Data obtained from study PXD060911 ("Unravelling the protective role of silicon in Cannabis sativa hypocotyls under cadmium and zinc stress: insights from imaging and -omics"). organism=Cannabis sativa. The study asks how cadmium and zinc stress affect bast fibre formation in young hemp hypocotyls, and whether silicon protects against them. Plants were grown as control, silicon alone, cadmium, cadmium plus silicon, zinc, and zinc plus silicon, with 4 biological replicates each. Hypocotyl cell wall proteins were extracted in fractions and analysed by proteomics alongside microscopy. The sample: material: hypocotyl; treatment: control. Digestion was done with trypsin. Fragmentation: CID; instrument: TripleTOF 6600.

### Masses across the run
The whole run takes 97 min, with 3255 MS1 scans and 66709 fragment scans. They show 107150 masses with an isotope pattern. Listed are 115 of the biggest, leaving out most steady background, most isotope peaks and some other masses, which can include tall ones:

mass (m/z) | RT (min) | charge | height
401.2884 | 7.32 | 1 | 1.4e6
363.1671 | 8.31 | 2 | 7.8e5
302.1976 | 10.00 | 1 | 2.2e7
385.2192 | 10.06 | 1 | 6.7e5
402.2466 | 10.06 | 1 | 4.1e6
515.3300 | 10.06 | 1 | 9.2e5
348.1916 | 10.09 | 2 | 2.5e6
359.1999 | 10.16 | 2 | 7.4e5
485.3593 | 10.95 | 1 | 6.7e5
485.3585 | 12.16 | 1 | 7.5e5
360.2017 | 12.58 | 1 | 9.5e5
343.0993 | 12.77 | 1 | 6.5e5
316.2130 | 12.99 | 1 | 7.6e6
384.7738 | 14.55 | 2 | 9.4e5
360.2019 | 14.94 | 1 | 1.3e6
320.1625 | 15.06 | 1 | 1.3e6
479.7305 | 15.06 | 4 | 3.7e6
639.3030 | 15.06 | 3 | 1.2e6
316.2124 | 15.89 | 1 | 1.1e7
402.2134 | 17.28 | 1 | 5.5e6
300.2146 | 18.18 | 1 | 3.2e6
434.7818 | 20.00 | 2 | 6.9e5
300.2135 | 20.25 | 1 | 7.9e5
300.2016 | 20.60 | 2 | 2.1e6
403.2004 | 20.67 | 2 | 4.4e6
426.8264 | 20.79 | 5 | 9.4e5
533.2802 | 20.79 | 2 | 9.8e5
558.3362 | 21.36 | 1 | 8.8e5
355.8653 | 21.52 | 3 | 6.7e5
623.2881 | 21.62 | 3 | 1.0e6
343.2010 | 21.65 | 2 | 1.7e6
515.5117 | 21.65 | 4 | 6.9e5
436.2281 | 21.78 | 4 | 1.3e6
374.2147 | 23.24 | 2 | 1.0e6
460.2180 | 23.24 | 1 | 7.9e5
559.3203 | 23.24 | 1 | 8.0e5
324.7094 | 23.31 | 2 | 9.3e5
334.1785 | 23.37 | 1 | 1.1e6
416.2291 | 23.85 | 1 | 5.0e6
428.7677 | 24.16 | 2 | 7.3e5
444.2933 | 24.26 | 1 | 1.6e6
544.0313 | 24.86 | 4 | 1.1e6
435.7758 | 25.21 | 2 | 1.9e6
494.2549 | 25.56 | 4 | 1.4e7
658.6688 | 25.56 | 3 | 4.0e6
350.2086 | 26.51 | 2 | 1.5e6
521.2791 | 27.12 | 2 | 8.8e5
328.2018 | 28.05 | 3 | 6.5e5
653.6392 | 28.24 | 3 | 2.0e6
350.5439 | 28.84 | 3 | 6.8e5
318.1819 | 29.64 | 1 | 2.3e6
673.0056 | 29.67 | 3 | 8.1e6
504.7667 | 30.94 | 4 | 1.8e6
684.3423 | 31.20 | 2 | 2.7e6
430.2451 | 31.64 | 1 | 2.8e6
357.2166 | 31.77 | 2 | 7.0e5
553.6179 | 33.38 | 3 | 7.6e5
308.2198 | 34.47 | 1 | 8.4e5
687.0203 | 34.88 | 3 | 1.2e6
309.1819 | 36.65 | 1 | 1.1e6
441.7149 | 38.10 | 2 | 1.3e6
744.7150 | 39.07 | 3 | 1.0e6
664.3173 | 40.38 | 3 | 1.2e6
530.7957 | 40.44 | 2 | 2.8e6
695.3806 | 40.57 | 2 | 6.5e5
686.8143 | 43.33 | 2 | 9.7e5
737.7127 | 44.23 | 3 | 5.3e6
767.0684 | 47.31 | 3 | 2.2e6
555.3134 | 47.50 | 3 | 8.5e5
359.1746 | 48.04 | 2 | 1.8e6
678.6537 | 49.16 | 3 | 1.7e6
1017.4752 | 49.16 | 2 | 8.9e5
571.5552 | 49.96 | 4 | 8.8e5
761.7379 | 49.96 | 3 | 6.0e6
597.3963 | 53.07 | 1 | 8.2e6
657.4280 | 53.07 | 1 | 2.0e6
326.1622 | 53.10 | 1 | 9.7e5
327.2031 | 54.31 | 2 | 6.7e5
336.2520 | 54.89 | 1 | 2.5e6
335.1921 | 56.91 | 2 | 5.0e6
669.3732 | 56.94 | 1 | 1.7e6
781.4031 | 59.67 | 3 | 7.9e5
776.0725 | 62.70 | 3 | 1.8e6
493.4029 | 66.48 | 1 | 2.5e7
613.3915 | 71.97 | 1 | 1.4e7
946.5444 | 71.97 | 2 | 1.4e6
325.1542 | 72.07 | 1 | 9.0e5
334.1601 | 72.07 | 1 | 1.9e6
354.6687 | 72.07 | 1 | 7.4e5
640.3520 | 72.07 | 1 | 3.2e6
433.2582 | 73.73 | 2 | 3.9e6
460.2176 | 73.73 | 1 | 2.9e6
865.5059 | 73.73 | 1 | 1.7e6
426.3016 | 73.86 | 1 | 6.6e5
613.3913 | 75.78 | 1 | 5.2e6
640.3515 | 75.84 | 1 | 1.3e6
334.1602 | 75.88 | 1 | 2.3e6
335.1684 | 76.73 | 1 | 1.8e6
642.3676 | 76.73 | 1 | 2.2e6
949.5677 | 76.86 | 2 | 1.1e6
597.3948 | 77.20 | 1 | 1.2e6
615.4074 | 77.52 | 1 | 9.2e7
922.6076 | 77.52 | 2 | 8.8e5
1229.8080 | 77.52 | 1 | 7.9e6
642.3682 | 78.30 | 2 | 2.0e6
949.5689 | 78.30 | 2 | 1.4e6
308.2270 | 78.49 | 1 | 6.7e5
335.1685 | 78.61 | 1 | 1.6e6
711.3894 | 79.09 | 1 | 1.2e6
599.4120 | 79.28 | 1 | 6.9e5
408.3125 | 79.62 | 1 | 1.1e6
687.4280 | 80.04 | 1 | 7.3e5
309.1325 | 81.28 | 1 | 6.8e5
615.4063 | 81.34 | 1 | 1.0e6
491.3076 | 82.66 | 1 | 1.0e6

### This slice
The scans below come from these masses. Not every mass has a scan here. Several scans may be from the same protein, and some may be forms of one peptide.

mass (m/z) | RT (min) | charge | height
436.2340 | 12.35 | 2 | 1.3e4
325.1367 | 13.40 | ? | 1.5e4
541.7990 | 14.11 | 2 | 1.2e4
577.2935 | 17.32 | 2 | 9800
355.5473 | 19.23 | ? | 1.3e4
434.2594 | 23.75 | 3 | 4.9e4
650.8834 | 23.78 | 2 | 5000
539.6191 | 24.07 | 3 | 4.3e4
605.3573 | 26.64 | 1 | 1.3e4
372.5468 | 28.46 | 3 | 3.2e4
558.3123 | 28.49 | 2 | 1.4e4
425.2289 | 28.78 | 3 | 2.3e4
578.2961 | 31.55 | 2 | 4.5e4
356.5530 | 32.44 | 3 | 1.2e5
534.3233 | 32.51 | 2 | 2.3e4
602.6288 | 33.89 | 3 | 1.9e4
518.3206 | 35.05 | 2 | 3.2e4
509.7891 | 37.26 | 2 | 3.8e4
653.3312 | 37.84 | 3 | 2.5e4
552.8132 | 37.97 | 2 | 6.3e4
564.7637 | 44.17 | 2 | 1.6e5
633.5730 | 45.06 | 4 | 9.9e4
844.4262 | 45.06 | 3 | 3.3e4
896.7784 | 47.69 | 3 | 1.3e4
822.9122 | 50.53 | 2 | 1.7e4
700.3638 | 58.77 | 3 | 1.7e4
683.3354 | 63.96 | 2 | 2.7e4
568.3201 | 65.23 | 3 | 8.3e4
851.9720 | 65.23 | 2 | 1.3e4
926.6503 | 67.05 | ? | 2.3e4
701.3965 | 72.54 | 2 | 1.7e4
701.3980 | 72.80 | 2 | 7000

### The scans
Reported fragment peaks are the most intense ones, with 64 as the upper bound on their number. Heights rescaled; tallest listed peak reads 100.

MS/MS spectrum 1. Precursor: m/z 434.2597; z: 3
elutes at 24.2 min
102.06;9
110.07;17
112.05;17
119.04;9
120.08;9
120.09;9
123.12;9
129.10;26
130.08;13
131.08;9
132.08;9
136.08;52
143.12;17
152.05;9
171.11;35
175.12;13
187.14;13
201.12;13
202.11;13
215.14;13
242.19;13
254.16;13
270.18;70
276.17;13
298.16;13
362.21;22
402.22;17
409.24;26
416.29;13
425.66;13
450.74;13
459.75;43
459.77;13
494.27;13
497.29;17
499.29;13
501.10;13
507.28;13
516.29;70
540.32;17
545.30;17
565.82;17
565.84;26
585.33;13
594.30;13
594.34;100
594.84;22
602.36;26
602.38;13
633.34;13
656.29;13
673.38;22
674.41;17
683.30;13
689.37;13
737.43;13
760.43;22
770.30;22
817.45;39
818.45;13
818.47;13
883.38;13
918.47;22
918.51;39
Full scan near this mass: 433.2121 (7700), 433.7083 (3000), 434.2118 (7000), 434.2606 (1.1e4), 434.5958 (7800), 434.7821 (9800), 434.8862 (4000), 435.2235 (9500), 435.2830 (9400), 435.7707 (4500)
Interpretation: LGVLTGSAGEIRK
ID confidence: 0.99
Protein: peroxidase (G4B88_019761, A0A7J6HUI7)
Fragment matches: 416.29 is y3+, 602.36 is y5+, 760.43 is y7+, 817.45 is y8+, 409.24 is y8++, 918.51 is y9+, 459.75 is y9++, 516.29 is y10++, 565.82 is y11++, 594.34 is y12++, 171.11 is b2+, 270.18 is b3+, 129.10 is y1-H2O+, 585.33 is y5-NH3+, 450.74 is y9-H2O++, 242.19 is a3+

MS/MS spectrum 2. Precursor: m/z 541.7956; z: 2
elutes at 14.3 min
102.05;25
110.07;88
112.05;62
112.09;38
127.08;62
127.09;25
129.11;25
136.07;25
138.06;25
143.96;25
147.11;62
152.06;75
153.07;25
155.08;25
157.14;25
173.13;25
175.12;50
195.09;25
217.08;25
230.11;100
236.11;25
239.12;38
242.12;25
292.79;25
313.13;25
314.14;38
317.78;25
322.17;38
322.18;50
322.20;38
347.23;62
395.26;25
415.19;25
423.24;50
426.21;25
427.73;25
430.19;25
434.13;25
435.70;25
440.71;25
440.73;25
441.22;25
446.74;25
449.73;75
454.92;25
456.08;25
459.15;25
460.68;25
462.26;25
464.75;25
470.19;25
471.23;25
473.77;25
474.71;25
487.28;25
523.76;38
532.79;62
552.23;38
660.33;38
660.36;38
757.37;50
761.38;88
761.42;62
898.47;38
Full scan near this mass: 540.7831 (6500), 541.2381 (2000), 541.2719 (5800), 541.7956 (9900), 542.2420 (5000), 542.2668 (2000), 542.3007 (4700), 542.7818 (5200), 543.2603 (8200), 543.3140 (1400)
Interpretation: ALHTPTDVTK
ID confidence: 0.95
Protein: FAS1 domain-containing protein (A0A803PWM8)
Fragment matches: 147.11 is y1+, 347.23 is y3+, 462.26 is y4+, 660.36 is y6+, 761.42 is y7+, 898.47 is y8+, 449.73 is y8++, 322.18 is b3+, 423.24 is b4+, 322.17 is y6-NH3++, 440.73 is y8-H2O++, 441.22 is y8-NH3++, 157.14 is a2+, 532.79 is precursor-H2O++, 314.14 is int PTD, 110.07 is imm. H

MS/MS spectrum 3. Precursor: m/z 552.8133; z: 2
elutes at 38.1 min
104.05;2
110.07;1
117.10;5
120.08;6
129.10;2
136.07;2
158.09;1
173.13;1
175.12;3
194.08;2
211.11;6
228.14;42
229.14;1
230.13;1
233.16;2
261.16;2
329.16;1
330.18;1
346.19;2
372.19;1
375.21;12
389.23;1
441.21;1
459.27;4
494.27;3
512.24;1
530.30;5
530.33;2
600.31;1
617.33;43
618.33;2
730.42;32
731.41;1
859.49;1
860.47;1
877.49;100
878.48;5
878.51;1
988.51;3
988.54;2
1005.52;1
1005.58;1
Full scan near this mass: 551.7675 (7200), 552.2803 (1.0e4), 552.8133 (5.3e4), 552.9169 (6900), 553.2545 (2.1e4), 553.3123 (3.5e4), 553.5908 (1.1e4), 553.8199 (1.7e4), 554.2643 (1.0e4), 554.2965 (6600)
Interpretation: VQFLSAINGR
ID confidence: 0.99
Protein: Pectin acetylesterase (F8388_000540, A0A7J6EZU3)
Fragment matches: 175.12 is y1+, 346.19 is y3+, 459.27 is y4+, 530.30 is y5+, 617.33 is y6+, 730.42 is y7+, 877.49 is y8+, 228.14 is b2+, 375.21 is b3+, 158.09 is y1-NH3+, 329.16 is y3-NH3+, 600.31 is y6-NH3+, 859.49 is y8-H2O+, 860.47 is y8-NH3+, 988.51 is y9-NH3+, 494.27 is y9-H2O++, 211.11 is b2-NH3+, 261.16 is int FL, 120.08 is imm. F

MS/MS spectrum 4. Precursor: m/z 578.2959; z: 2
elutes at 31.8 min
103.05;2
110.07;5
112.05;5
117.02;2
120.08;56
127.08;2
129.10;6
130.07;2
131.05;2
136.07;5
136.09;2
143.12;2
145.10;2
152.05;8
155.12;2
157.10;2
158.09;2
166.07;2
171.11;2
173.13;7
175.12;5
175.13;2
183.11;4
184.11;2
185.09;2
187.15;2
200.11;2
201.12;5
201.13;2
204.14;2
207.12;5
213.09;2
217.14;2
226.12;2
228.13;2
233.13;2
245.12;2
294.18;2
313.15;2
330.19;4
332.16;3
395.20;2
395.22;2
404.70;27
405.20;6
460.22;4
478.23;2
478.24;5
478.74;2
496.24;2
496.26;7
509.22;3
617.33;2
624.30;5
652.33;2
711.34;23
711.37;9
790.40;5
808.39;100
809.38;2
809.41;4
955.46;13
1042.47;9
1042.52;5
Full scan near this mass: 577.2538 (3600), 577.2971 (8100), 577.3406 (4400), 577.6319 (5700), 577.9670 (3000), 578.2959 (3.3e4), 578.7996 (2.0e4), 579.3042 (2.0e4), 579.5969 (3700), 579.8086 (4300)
Interpretation: LSFPSQTGYR
ID confidence: 0.99
Protein: Peptidase A1 domain-containing protein (A0A803NV94)
Fragment matches: 175.12 is y1+, 395.20 is y3+, 496.26 is y4+, 624.30 is y5+, 711.34 is y6+, 808.39 is y7+, 404.70 is y7++, 955.46 is y8+, 478.23 is y8++, 1042.47 is y9+, 201.12 is b2+, 158.09 is y1-NH3+, 478.24 is y4-H2O+, 790.40 is y7-H2O+, 183.11 is b2-H2O+, 173.13 is a2+, 313.15 is int PSQ, 332.16 is int SFP, 120.08 is imm. F, 136.07 is imm. Y

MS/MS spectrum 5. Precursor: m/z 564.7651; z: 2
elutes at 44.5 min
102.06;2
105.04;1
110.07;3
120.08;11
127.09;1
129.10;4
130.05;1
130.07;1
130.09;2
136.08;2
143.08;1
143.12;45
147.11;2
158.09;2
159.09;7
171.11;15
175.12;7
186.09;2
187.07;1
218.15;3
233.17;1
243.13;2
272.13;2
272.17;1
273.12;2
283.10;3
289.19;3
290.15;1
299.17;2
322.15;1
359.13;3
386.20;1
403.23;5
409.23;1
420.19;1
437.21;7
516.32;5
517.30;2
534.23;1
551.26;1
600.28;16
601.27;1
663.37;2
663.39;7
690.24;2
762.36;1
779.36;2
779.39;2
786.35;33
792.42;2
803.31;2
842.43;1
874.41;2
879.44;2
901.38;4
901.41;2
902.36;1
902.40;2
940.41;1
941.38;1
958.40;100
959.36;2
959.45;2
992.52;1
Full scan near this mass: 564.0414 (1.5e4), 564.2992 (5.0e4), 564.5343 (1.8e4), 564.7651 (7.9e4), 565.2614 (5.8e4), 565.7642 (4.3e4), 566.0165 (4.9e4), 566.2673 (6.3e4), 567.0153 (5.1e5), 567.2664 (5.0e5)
Interpretation: AVGDWYFDR
ID confidence: 0.99
Protein: Pectin acetylesterase (F8388_000540, A0A7J6EZU3)
Fragment matches: 175.12 is y1+, 290.15 is y2+, 437.21 is y3+, 600.28 is y4+, 786.35 is y5+, 901.38 is y6+, 958.40 is y7+, 171.11 is b2+, 158.09 is y1-NH3+, 273.12 is y2-NH3+, 420.19 is y3-NH3+, 940.41 is y7-H2O+, 941.38 is y7-NH3+, 143.12 is a2+, 272.13 is int VGD, 359.13 is int GDW, 120.08 is imm. F, 136.08 is imm. Y, 159.09 is imm. W

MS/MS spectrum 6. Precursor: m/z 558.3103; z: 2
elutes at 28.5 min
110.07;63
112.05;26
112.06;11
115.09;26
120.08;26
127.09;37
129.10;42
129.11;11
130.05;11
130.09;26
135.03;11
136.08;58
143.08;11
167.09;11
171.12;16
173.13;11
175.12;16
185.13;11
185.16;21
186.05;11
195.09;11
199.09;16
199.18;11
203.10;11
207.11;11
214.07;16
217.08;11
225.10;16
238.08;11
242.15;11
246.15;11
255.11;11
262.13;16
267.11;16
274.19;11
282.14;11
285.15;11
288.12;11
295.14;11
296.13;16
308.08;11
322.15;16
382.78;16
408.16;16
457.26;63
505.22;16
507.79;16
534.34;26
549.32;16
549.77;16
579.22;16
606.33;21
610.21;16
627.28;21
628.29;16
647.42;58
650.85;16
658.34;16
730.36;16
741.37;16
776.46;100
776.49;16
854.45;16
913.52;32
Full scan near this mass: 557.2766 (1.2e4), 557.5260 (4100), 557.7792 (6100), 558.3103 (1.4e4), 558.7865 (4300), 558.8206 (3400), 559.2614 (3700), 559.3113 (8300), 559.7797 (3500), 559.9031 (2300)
Interpretation: TTHELFLVR
ID confidence: 0.90
Protein: Annexin (F8388_020175, A0A7J6HZ01)
Fragment matches: 175.12 is y1+, 274.19 is y2+, 534.34 is y4+, 647.42 is y5+, 776.46 is y6+, 913.52 is y7+, 457.26 is y7++, 507.79 is y8++, 203.10 is b2+, 322.15 is b3-H2O+, 110.07 is imm. H, 120.08 is imm. F, 129.11 is imm. R

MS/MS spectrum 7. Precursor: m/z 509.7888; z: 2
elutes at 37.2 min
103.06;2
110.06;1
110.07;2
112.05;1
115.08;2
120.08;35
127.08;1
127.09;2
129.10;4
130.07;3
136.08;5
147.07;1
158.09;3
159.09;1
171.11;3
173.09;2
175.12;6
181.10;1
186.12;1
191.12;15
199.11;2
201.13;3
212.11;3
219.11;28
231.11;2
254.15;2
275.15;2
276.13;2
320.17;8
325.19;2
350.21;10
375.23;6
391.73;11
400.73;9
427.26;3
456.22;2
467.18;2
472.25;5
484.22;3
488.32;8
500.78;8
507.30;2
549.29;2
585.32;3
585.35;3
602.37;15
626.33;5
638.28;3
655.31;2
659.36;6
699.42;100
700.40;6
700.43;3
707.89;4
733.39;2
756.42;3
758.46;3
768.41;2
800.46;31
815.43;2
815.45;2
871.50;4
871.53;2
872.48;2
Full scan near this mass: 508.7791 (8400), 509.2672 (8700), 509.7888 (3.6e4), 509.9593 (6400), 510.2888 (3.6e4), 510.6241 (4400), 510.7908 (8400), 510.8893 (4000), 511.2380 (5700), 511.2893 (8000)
Interpretation: FATPNLSLR
ID confidence: 0.99
Protein: peroxidase (G4B88_019761, A0A7J6HUI7)
Fragment matches: 175.12 is y1+, 375.23 is y3+, 488.32 is y4+, 602.37 is y5+, 699.42 is y6+, 350.21 is y6++, 800.46 is y7+, 400.73 is y7++, 871.50 is y8+, 219.11 is b2+, 320.17 is b3+, 158.09 is y1-NH3+, 391.73 is y7-H2O++, 626.33 is b6-H2O+, 191.12 is a2+, 500.78 is precursor-H2O++, 173.09 is int AT, 325.19 is int PNL, 120.08 is imm. F

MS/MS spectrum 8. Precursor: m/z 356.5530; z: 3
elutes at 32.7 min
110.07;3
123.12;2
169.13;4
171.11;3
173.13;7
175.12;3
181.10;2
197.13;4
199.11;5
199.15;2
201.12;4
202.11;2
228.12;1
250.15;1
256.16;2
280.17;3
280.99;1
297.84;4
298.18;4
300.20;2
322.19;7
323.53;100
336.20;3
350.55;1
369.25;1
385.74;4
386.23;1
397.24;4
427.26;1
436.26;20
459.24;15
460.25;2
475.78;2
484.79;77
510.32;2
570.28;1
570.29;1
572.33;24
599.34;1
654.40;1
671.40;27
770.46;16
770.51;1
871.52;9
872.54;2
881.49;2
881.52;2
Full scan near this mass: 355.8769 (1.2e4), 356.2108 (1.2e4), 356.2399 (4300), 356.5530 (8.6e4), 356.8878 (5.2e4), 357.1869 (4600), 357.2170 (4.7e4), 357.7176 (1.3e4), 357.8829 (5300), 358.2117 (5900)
Interpretation: VPTVVLHFR
ID confidence: 0.99
Protein: Peptidase A1 domain-containing protein (A0A803NV94)
Fragment matches: 175.12 is y1+, 322.19 is y2+, 459.24 is y3+, 572.33 is y4+, 671.40 is y5+, 336.20 is y5++, 770.46 is y6+, 385.74 is y6++, 871.52 is y7+, 436.26 is y7++, 484.79 is y8++, 323.53 is y8+++, 197.13 is b2+, 298.18 is b3+, 397.24 is b4+, 427.26 is y7-H2O++, 475.78 is y8-H2O++, 280.17 is b3-H2O+, 169.13 is a2+, 369.25 is a4+, 350.55 is precursor-H2O+++, 171.11 is int PT-CO, 173.13 is int TV-CO, 199.11 is int PT, 199.15 is int VV, 201.12 is int TV, 110.07 is imm. H

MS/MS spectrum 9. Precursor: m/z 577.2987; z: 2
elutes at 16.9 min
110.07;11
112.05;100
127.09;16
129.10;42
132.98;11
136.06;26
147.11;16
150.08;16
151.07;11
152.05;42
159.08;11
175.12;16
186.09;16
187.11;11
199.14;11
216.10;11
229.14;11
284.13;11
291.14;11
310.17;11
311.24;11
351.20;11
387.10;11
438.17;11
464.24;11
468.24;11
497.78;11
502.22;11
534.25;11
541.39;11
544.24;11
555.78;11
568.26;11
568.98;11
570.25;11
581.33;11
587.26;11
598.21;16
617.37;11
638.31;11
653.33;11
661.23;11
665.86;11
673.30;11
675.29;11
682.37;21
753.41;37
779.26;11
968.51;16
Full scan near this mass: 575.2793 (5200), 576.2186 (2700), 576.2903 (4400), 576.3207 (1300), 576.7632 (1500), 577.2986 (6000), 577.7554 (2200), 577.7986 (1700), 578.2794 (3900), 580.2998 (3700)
Interpretation: ANSQATLGTYK
ID confidence: 0.99
Protein: Fructose-bisphosphate aldolase (F8388_000689, A0A7J6E5J2)
Fragment matches: 147.11 is y1+, 310.17 is y2+, 468.24 is y4+, 581.33 is y5+, 682.37 is y6+, 753.41 is y7+, 968.51 is y9+, 186.09 is b2+, 129.10 is y1-H2O+

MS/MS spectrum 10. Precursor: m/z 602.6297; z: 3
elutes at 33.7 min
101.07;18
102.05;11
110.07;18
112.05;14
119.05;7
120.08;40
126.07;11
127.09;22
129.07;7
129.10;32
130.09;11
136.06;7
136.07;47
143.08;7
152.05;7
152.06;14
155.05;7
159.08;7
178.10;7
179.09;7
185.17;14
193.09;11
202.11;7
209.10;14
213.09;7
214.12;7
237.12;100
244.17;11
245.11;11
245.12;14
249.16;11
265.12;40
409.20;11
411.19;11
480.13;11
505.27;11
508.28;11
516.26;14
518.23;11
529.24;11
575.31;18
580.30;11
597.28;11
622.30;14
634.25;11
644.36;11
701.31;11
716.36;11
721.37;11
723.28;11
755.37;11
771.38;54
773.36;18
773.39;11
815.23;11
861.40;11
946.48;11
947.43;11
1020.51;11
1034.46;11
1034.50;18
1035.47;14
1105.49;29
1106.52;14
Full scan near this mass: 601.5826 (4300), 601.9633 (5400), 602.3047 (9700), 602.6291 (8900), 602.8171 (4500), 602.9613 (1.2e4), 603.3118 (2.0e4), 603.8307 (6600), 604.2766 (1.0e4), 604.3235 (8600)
Interpretation: TYVLSHASSSGTSSFFK
ID confidence: 0.90
Protein: peroxidase (G4B88_019761, A0A7J6HUI7)
Fragment matches: 716.36 is y6+, 773.39 is y7+, 947.43 is y9+, 1034.46 is y10+, 771.38 is y15++, 265.12 is b2+, 946.48 is b9+, 129.10 is y1-H2O+, 755.37 is y7-H2O+, 237.12 is a2+, 110.07 is imm. H, 120.08 is imm. F, 136.07 is imm. Y

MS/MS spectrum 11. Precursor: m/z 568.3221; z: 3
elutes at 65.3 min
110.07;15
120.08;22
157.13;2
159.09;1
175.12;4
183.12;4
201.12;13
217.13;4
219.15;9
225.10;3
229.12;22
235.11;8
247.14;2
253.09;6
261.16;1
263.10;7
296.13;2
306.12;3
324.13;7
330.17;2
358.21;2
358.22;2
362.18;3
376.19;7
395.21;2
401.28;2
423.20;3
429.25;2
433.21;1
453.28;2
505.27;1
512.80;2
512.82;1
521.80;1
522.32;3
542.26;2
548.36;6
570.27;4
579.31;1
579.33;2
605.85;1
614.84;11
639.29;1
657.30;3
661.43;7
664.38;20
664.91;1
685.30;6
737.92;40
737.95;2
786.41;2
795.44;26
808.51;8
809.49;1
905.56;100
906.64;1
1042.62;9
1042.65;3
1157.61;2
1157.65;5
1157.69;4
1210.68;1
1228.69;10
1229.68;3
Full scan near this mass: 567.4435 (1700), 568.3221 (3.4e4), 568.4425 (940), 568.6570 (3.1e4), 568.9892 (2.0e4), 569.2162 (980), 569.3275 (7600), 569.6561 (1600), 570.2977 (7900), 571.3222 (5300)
Interpretation: IDFVADHPFLFLIR
ID confidence: 0.99
Protein: Serpin domain-containing protein (G4B88_024361, A0A7J6H5H4)
Fragment matches: 175.12 is y1+, 548.36 is y4+, 661.43 is y5+, 808.51 is y6+, 905.56 is y7+, 453.28 is y7++, 1042.62 is y8+, 521.80 is y8++, 1157.65 is y9+, 579.33 is y9++, 1228.69 is y10+, 614.84 is y10++, 664.38 is y11++, 737.92 is y12++, 795.44 is y13++, 229.12 is b2+, 376.19 is b3+, 1210.68 is y10-H2O+, 605.85 is y10-H2O++, 786.41 is y13-H2O++, 201.12 is a2+, 225.10 is int DH-CO, 235.11 is int DF-CO, 253.09 is int DH, 261.16 is int FL, 263.10 is int DF, 324.13 is int ADH, 433.21 is int DFVA, 110.07 is imm. H, 120.08 is imm. F

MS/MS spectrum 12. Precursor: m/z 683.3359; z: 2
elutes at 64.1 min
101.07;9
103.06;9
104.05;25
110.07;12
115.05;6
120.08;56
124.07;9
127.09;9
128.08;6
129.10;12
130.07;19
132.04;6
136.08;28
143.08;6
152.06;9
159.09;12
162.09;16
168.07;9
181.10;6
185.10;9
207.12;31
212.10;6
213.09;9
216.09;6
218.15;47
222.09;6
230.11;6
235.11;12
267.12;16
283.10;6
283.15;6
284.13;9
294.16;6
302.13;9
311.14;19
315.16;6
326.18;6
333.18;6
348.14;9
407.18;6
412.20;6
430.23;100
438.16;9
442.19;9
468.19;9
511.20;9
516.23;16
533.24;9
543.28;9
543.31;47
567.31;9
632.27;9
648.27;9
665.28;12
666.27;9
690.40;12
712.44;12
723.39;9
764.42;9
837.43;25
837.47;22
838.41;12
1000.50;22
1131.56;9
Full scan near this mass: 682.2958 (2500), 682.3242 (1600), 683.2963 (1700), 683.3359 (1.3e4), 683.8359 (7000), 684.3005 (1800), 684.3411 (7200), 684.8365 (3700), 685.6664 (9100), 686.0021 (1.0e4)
Interpretation: FSMYFFLPDAK
ID confidence: 0.99
Protein: Serpin domain-containing protein (G4B88_024361, A0A7J6H5H4)
Fragment matches: 218.15 is y2+, 333.18 is y3+, 430.23 is y4+, 543.31 is y5+, 1000.50 is y8+, 1131.56 is y9+, 235.11 is b2+, 129.10 is y1-H2O+, 315.16 is y3-H2O+, 348.14 is b3-H2O+, 511.20 is b4-H2O+, 207.12 is a2+, 213.09 is int PD, 284.13 is int PDA, 311.14 is int YF, 104.05 is imm. M, 120.08 is imm. F, 136.08 is imm. Y

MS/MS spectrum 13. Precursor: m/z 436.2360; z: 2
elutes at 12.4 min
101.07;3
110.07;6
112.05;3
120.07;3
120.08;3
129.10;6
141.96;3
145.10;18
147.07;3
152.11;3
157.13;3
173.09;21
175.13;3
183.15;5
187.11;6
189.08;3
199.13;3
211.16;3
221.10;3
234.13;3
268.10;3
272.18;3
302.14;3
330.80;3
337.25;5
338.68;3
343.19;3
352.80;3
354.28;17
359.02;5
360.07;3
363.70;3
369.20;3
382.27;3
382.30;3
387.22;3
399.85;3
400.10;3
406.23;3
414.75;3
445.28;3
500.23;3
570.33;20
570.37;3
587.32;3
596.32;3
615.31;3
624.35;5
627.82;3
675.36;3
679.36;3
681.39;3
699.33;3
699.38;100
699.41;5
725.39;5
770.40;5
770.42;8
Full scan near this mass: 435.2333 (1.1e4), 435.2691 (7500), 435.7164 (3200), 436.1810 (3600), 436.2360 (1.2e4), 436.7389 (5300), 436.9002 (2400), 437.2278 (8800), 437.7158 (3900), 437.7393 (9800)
Interpretation: TAEGRPLAG
ID confidence: 0.50
Protein: Cytochrome c oxidase subunit 1 (cox1, A0A0M4S7M0), if the peptide is right
Fragment matches: 147.07 is y2+, 570.33 is y6+, 699.38 is y7+, 770.42 is y8+, 173.09 is b2+, 725.39 is b7+, 145.10 is a2+

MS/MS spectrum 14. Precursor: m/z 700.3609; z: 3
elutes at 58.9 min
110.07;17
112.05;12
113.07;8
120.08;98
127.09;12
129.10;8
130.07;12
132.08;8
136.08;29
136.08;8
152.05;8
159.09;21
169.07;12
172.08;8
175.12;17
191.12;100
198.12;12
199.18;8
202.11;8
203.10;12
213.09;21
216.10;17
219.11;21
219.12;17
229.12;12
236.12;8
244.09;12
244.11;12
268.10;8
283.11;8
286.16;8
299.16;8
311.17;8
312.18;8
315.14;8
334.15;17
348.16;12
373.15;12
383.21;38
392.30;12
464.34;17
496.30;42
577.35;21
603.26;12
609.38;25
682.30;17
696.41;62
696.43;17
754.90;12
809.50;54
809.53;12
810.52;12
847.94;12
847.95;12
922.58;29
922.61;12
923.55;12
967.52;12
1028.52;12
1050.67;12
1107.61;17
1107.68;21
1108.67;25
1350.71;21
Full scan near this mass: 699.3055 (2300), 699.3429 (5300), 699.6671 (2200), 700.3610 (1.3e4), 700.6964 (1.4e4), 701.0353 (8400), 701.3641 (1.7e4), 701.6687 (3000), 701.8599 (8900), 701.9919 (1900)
Interpretation: AFEGWGTNEGQIISILAHR
ID confidence: 0.99
Protein: Annexin (F8388_020175, A0A7J6HZ01)
Fragment matches: 312.18 is y2+, 383.21 is y3+, 496.30 is y4+, 609.38 is y5+, 696.41 is y6+, 809.50 is y7+, 922.58 is y8+, 1107.68 is y10+, 754.90 is y14++, 847.95 is y15++, 219.11 is b2+, 348.16 is b3+, 191.12 is a2+, 244.11 is int GW, 110.07 is imm. H, 120.08 is imm. F, 1108.67 is y10+ M+1

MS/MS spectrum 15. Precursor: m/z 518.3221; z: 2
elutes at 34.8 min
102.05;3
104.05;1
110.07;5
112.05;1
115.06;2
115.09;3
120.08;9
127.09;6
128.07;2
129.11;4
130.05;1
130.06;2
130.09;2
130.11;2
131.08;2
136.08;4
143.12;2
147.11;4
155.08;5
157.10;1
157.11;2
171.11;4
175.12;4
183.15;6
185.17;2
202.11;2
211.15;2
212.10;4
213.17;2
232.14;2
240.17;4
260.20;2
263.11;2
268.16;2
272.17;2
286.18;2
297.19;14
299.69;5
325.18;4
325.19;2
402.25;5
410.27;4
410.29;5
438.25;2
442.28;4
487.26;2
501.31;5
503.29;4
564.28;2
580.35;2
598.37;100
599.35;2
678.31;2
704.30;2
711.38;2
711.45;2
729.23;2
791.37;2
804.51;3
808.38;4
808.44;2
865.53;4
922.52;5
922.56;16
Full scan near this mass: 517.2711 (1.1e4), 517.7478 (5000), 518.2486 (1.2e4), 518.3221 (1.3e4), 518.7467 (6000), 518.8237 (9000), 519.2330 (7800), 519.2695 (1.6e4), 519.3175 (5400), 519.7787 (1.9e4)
Interpretation: IGGPIPVGIGR
ID confidence: 0.99
Protein: Leucine-rich repeat-containing N-terminal plant-type domain-containing protein (G4B88_027811, A0A7J6DWM2)
Fragment matches: 175.12 is y1+, 232.14 is y2+, 402.25 is y4+, 501.31 is y5+, 598.37 is y6+, 299.69 is y6++, 711.45 is y7+, 865.53 is y9+, 922.56 is y10+, 171.11 is b2+, 325.19 is b4+, 804.51 is b9+, 143.12 is a2+, 127.09 is int GP-CO, 155.08 is int GP, 157.10 is int VG, 212.10 is int GGP

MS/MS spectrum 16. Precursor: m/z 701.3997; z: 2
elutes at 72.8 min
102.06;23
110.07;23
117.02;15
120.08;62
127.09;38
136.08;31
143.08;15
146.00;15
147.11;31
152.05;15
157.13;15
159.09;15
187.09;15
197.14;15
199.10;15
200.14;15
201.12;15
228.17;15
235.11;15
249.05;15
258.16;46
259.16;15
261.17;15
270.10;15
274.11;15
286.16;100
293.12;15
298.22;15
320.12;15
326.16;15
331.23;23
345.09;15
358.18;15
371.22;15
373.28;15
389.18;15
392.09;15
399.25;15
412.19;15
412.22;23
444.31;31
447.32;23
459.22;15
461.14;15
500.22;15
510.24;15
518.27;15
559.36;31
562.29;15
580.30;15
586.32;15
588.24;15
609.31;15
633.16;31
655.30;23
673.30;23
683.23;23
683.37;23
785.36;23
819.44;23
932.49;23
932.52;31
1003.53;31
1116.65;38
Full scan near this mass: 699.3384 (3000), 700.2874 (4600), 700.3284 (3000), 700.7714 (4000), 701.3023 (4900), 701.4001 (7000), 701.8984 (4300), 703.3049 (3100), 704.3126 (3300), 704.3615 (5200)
Interpretation: VWLAIMEDLLAK
ID confidence: 0.99
Protein: Pectin acetylesterase (F8388_000540, A0A7J6EZU3)
Fragment matches: 147.11 is y1+, 331.23 is y3+, 444.31 is y4+, 819.44 is y7+, 932.52 is y8+, 1003.53 is y9+, 1116.65 is y10+, 286.16 is b2+, 258.16 is a2+, 102.06 is imm. E, 159.09 is imm. W

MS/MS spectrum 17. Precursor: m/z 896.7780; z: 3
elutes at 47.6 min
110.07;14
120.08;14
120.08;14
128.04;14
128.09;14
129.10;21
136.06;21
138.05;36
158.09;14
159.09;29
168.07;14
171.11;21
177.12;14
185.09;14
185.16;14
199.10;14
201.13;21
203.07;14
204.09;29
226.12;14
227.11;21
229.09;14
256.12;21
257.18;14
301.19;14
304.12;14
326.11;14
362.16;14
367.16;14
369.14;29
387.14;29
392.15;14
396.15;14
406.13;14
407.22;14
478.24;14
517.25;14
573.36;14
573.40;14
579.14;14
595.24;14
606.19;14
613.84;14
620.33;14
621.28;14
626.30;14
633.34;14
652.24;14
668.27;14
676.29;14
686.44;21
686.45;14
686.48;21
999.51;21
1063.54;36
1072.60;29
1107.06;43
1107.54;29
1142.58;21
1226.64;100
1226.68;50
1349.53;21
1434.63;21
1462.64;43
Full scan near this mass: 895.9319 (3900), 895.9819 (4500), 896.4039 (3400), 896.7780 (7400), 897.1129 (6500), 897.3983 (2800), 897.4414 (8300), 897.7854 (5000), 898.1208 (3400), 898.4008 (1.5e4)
Interpretation: DSTTASQSDANRDLPGPSSDLATLIR
ID confidence: 0.90
Protein: Peroxidase (A0A803QJ77)
Fragment matches: 573.36 is y5+, 686.45 is y6+, 1072.60 is y10+, 1226.68 is y12+, 613.84 is y12++, 999.51 is y19++, 1063.54 is y20++, 1107.06 is y21++, 1142.58 is y22++, 203.07 is b2+, 304.12 is b3+, 1349.53 is b13+, 1462.64 is b14+, 158.09 is y1-NH3+, 387.14 is b4-H2O+

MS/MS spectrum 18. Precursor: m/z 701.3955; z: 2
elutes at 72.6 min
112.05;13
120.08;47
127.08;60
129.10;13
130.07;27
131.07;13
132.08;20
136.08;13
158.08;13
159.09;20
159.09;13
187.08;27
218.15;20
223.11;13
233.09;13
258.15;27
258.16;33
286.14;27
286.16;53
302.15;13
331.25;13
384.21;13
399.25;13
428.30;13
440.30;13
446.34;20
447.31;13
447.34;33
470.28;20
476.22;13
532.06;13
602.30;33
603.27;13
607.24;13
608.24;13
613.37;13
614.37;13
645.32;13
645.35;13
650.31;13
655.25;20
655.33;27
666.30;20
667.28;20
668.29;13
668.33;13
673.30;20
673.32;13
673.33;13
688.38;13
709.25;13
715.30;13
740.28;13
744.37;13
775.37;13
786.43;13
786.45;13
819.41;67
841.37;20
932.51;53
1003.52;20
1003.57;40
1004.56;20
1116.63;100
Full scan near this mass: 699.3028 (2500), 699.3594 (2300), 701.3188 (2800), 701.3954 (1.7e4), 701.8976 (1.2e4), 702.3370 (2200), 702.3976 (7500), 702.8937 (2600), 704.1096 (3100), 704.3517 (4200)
Same precursor as scan 16 and at about the same time. The peaks in common include that scan's b2+, y8+ and y10+.
Interpretation: VWLAIMEDLLAK
ID confidence: 0.95
Protein: Pectin acetylesterase (F8388_000540, A0A7J6EZU3)
Fragment matches: 218.15 is y2+, 688.38 is y6+, 819.41 is y7+, 932.51 is y8+, 1116.63 is y10+, 286.16 is b2+, 399.25 is b3+, 470.28 is b4+, 258.16 is a2+, 159.09 is imm. W

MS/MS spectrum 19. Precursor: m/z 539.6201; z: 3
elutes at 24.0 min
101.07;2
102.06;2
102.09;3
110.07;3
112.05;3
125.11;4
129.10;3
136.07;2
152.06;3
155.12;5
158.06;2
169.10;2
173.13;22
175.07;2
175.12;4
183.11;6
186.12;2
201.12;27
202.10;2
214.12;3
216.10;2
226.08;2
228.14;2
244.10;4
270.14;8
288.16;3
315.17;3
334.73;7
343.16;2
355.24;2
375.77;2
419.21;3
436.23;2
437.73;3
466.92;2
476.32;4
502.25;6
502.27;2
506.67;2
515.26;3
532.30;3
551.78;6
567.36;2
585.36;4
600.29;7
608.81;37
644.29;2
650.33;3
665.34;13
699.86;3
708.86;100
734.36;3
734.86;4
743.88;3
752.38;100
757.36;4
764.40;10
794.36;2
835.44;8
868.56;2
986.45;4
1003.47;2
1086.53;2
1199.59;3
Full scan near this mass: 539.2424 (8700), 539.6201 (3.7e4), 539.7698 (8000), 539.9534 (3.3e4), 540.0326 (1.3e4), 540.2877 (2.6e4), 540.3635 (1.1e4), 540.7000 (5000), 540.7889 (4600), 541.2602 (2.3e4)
Interpretation: LSSINVENVESNRR
ID confidence: 0.99
Protein: Fructose-bisphosphate aldolase (F8388_000689, A0A7J6E5J2)
Fragment matches: 175.12 is y1+, 532.30 is y4+, 437.73 is y7++, 502.25 is y8++, 551.78 is y9++, 608.81 is y10++, 665.34 is y11++, 708.86 is y12++, 752.38 is y13++, 201.12 is b2+, 288.16 is b3+, 515.26 is y4-NH3+, 986.45 is y8-NH3+, 1199.59 is y10-NH3+, 600.29 is y10-NH3++, 699.86 is y12-H2O++, 183.11 is b2-H2O+, 270.14 is b3-H2O+, 173.13 is a2+, 175.07 is int SS, 186.12 is int NV-CO, 214.12 is int NV, 315.17 is int SIN, 343.16 is int NVE

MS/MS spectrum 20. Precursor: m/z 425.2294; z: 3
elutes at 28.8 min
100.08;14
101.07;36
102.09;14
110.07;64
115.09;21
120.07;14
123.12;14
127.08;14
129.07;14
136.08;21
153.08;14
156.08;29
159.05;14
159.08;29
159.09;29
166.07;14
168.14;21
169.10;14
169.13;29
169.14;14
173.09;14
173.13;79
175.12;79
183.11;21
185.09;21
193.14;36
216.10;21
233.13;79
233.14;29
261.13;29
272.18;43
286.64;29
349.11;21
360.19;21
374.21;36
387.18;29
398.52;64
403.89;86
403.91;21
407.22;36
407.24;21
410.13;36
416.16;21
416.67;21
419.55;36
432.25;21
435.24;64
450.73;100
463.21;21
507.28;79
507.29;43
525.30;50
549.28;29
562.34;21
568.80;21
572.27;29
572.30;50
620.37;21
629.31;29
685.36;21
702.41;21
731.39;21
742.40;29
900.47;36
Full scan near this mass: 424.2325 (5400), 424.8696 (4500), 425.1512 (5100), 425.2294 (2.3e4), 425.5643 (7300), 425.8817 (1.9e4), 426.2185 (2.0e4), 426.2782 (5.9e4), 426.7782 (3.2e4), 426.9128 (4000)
Interpretation: M[Oxidation]LISAGIHYPR
ID confidence: 0.99
Protein: Beta-galactosidase (F8388_003784, A0A7J6DUW7)
Fragment matches: 175.12 is y1+, 272.18 is y2+, 435.24 is y3+, 572.30 is y4+, 742.40 is y6+, 407.22 is y7++, 900.47 is y8+, 450.73 is y8++, 507.28 is y9++, 261.13 is b2+, 374.21 is b3+, 525.30 is b6-CH4SO+, 233.13 is a2+, 403.89 is precursor-CH4SO+++, 419.55 is precursor-NH3+++, 110.07 is imm. H, 136.08 is imm. Y

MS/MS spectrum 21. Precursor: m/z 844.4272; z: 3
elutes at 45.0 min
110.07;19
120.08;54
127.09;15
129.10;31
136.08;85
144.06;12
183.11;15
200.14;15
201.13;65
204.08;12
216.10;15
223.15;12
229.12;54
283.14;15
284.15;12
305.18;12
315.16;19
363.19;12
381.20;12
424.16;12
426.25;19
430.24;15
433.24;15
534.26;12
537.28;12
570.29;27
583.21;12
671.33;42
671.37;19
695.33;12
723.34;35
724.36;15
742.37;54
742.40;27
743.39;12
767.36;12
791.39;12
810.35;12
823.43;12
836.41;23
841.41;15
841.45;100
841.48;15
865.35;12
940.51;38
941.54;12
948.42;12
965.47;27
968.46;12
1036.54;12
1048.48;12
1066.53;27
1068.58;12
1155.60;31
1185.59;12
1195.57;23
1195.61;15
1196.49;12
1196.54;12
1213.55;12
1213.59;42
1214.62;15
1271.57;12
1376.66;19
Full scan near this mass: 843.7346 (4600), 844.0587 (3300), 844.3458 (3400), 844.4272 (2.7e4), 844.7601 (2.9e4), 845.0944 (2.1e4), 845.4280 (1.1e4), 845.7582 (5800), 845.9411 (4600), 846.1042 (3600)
Interpretation: DLAGTQHIETFYSQVVATHQSAK
ID confidence: 0.99
Protein: Pectin acetylesterase (F8388_000540, A0A7J6EZU3)
Fragment matches: 305.18 is y3+, 433.24 is y4+, 570.29 is y5+, 671.33 is y6+, 742.37 is y7+, 841.45 is y8+, 940.51 is y9+, 1068.58 is y10+, 1155.60 is y11+, 229.12 is b2+, 723.34 is b7+, 965.47 is b9+, 1066.53 is b10+, 1213.59 is b11+, 1376.66 is b12+, 200.14 is y2-H2O+, 363.19 is y7-NH3++, 1048.48 is b10-H2O+, 1195.57 is b11-H2O+, 1196.54 is b11-NH3+, 201.13 is a2+, 216.10 is int SQ, 315.16 is int SQV, 110.07 is imm. H, 120.08 is imm. F, 136.08 is imm. Y

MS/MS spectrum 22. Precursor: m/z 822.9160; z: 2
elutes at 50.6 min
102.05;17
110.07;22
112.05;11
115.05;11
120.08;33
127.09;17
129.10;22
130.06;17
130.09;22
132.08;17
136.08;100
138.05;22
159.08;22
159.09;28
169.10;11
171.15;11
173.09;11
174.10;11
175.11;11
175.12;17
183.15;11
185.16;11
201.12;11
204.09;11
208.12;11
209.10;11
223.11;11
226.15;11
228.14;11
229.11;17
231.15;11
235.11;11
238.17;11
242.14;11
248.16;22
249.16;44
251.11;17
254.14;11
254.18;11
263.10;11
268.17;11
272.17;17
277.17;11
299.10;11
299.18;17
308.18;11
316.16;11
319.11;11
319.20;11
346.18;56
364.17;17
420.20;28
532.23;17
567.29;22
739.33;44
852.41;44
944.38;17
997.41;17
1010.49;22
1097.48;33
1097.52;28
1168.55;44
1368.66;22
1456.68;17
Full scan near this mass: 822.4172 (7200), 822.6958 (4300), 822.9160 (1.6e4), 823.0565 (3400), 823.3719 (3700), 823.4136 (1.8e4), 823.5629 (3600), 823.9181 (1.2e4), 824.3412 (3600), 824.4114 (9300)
Interpretation: LYSIASSALGDFGDTK
ID confidence: 0.99
Protein: Ferredoxin--NADP reductase, chloroplastic (A0A803NGX6)
Fragment matches: 248.16 is y2+, 420.20 is y4+, 567.29 is y5+, 739.33 is y7+, 852.41 is y8+, 1010.49 is y10+, 1097.52 is y11+, 1168.55 is y12+, 1368.66 is y14+, 129.10 is y1-H2O+, 130.09 is y1-NH3+, 346.18 is b3-H2O+, 249.16 is a2+, 159.08 is int AS, 201.12 is int SI, 120.08 is imm. F, 136.08 is imm. Y

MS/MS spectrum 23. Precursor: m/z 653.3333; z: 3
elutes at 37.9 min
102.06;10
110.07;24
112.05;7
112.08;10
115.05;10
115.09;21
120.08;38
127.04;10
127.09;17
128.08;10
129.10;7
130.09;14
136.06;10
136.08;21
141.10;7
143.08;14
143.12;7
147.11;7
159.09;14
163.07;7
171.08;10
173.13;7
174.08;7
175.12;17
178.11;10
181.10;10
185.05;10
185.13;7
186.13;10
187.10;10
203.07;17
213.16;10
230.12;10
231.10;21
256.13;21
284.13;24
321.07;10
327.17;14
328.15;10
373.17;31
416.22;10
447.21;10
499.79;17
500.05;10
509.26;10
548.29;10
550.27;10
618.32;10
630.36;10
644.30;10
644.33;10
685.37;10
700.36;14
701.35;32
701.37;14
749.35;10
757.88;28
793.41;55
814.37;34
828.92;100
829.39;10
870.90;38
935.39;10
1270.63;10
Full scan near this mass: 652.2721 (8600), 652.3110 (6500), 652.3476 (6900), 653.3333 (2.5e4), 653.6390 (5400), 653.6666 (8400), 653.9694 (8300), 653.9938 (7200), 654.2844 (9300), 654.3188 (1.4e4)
Interpretation: DSVAALNGPTWEVETGRR
ID confidence: 0.90
Protein: peroxidase (G4B88_019761, A0A7J6HUI7)
Fragment matches: 175.12 is y1+, 618.32 is y5+, 644.33 is y11++, 701.35 is y12++, 757.88 is y13++, 793.41 is y14++, 828.92 is y15++, 203.07 is b2+, 373.17 is b4+, 700.36 is y6-NH3+, 1270.63 is y11-NH3+, 284.13 is b3-H2O+, 256.13 is int GPT, 159.09 is imm. W

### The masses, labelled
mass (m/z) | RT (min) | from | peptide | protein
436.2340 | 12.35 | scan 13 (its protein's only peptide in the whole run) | TAEGRPLAG (only a guess) | cox1, if the peptide is right (rests on one peptide)
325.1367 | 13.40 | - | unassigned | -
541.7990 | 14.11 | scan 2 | ALHTPTDVTK | FAS1 domain-containing protein (A0A803PWM8)
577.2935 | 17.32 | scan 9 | ANSQATLGTYK | Fructose-bisphosphate aldolase (A0A7J6E5J2)
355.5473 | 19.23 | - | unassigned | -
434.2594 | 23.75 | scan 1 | LGVLTGSAGEIRK | peroxidase (A0A7J6HUI7)
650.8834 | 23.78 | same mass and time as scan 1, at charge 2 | LGVLTGSAGEIRK | peroxidase (A0A7J6HUI7)
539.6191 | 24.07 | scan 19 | LSSINVENVESNRR | Fructose-bisphosphate aldolase (A0A7J6E5J2)
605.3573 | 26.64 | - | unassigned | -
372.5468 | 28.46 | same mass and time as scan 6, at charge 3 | TTHELFLVR | Annexin (A0A7J6HZ01)
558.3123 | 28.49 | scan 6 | TTHELFLVR | Annexin (A0A7J6HZ01)
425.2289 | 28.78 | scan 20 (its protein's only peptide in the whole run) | M[Oxidation]LISAGIHYPR | Beta-galactosidase (A0A7J6DUW7) (rests on one peptide)
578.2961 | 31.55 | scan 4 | LSFPSQTGYR | Peptidase A1 domain-containing protein (A0A803NV94)
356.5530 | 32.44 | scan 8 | VPTVVLHFR | Peptidase A1 domain-containing protein (A0A803NV94)
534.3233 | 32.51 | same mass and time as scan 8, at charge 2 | VPTVVLHFR | Peptidase A1 domain-containing protein (A0A803NV94)
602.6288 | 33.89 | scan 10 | TYVLSHASSSGTSSFFK | peroxidase (A0A7J6HUI7)
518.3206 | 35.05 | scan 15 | IGGPIPVGIGR | Leucine-rich repeat-containing N-terminal plant-type domain-containing protein (A0A7J6DWM2)
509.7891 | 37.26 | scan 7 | FATPNLSLR | peroxidase (A0A7J6HUI7)
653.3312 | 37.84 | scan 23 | DSVAALNGPTWEVETGRR | peroxidase (A0A7J6HUI7)
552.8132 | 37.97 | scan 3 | VQFLSAINGR | Pectin acetylesterase (A0A7J6EZU3)
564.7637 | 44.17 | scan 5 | AVGDWYFDR | Pectin acetylesterase (A0A7J6EZU3)
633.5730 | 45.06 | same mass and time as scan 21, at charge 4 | DLAGTQHIETFYSQVVATHQSAK | Pectin acetylesterase (A0A7J6EZU3)
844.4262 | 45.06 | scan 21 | DLAGTQHIETFYSQVVATHQSAK | Pectin acetylesterase (A0A7J6EZU3)
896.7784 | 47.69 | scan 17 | DSTTASQSDANRDLPGPSSDLATLIR | Peroxidase (A0A803QJ77)
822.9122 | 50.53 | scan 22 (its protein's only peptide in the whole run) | LYSIASSALGDFGDTK | Ferredoxin--NADP reductase, chloroplastic (A0A803NGX6) (rests on one peptide)
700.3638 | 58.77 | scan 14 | AFEGWGTNEGQIISILAHR | Annexin (A0A7J6HZ01)
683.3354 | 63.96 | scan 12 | FSMYFFLPDAK | Serpin domain-containing protein (A0A7J6H5H4)
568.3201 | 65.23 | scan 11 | IDFVADHPFLFLIR | Serpin domain-containing protein (A0A7J6H5H4)
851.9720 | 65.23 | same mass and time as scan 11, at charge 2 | IDFVADHPFLFLIR | Serpin domain-containing protein (A0A7J6H5H4)
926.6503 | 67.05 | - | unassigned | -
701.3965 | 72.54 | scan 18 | VWLAIMEDLLAK | Pectin acetylesterase (A0A7J6EZU3)
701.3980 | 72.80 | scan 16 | VWLAIMEDLLAK | Pectin acetylesterase (A0A7J6EZU3)

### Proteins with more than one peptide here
- Scans 1, 7, 10 and 23: 4 peptides of peroxidase (G4B88_019761, A0A7J6HUI7). These scans cover residues 619-627, 659-676, 808-824 and 836-848 of its 854 residues.
- Scans 3, 5, 16, 18 and 21: 4 peptides of Pectin acetylesterase (F8388_000540, A0A7J6EZU3). These scans cover residues 126-137, 188-210, 289-298 and 339-347 of its 369 residues.
- Scans 4 and 8: 2 peptides of Peptidase A1 domain-containing protein (A0A803NV94). These scans cover residues 268-277 and 410-418 of its 480 residues.
- Scans 6 and 14: 2 peptides of Annexin (F8388_020175, A0A7J6HZ01). These scans cover residues 23-41 and 114-122 of its 317 residues.
- Scans 9 and 19: 2 peptides of Fructose-bisphosphate aldolase (F8388_000689, A0A7J6E5J2). These scans cover residues 40-53 and 328-338 of its 358 residues.
- Scans 11 and 12: 2 peptides of Serpin domain-containing protein (G4B88_024361, A0A7J6H5H4). These scans cover residues 234-244 and 358-371 of its 390 residues.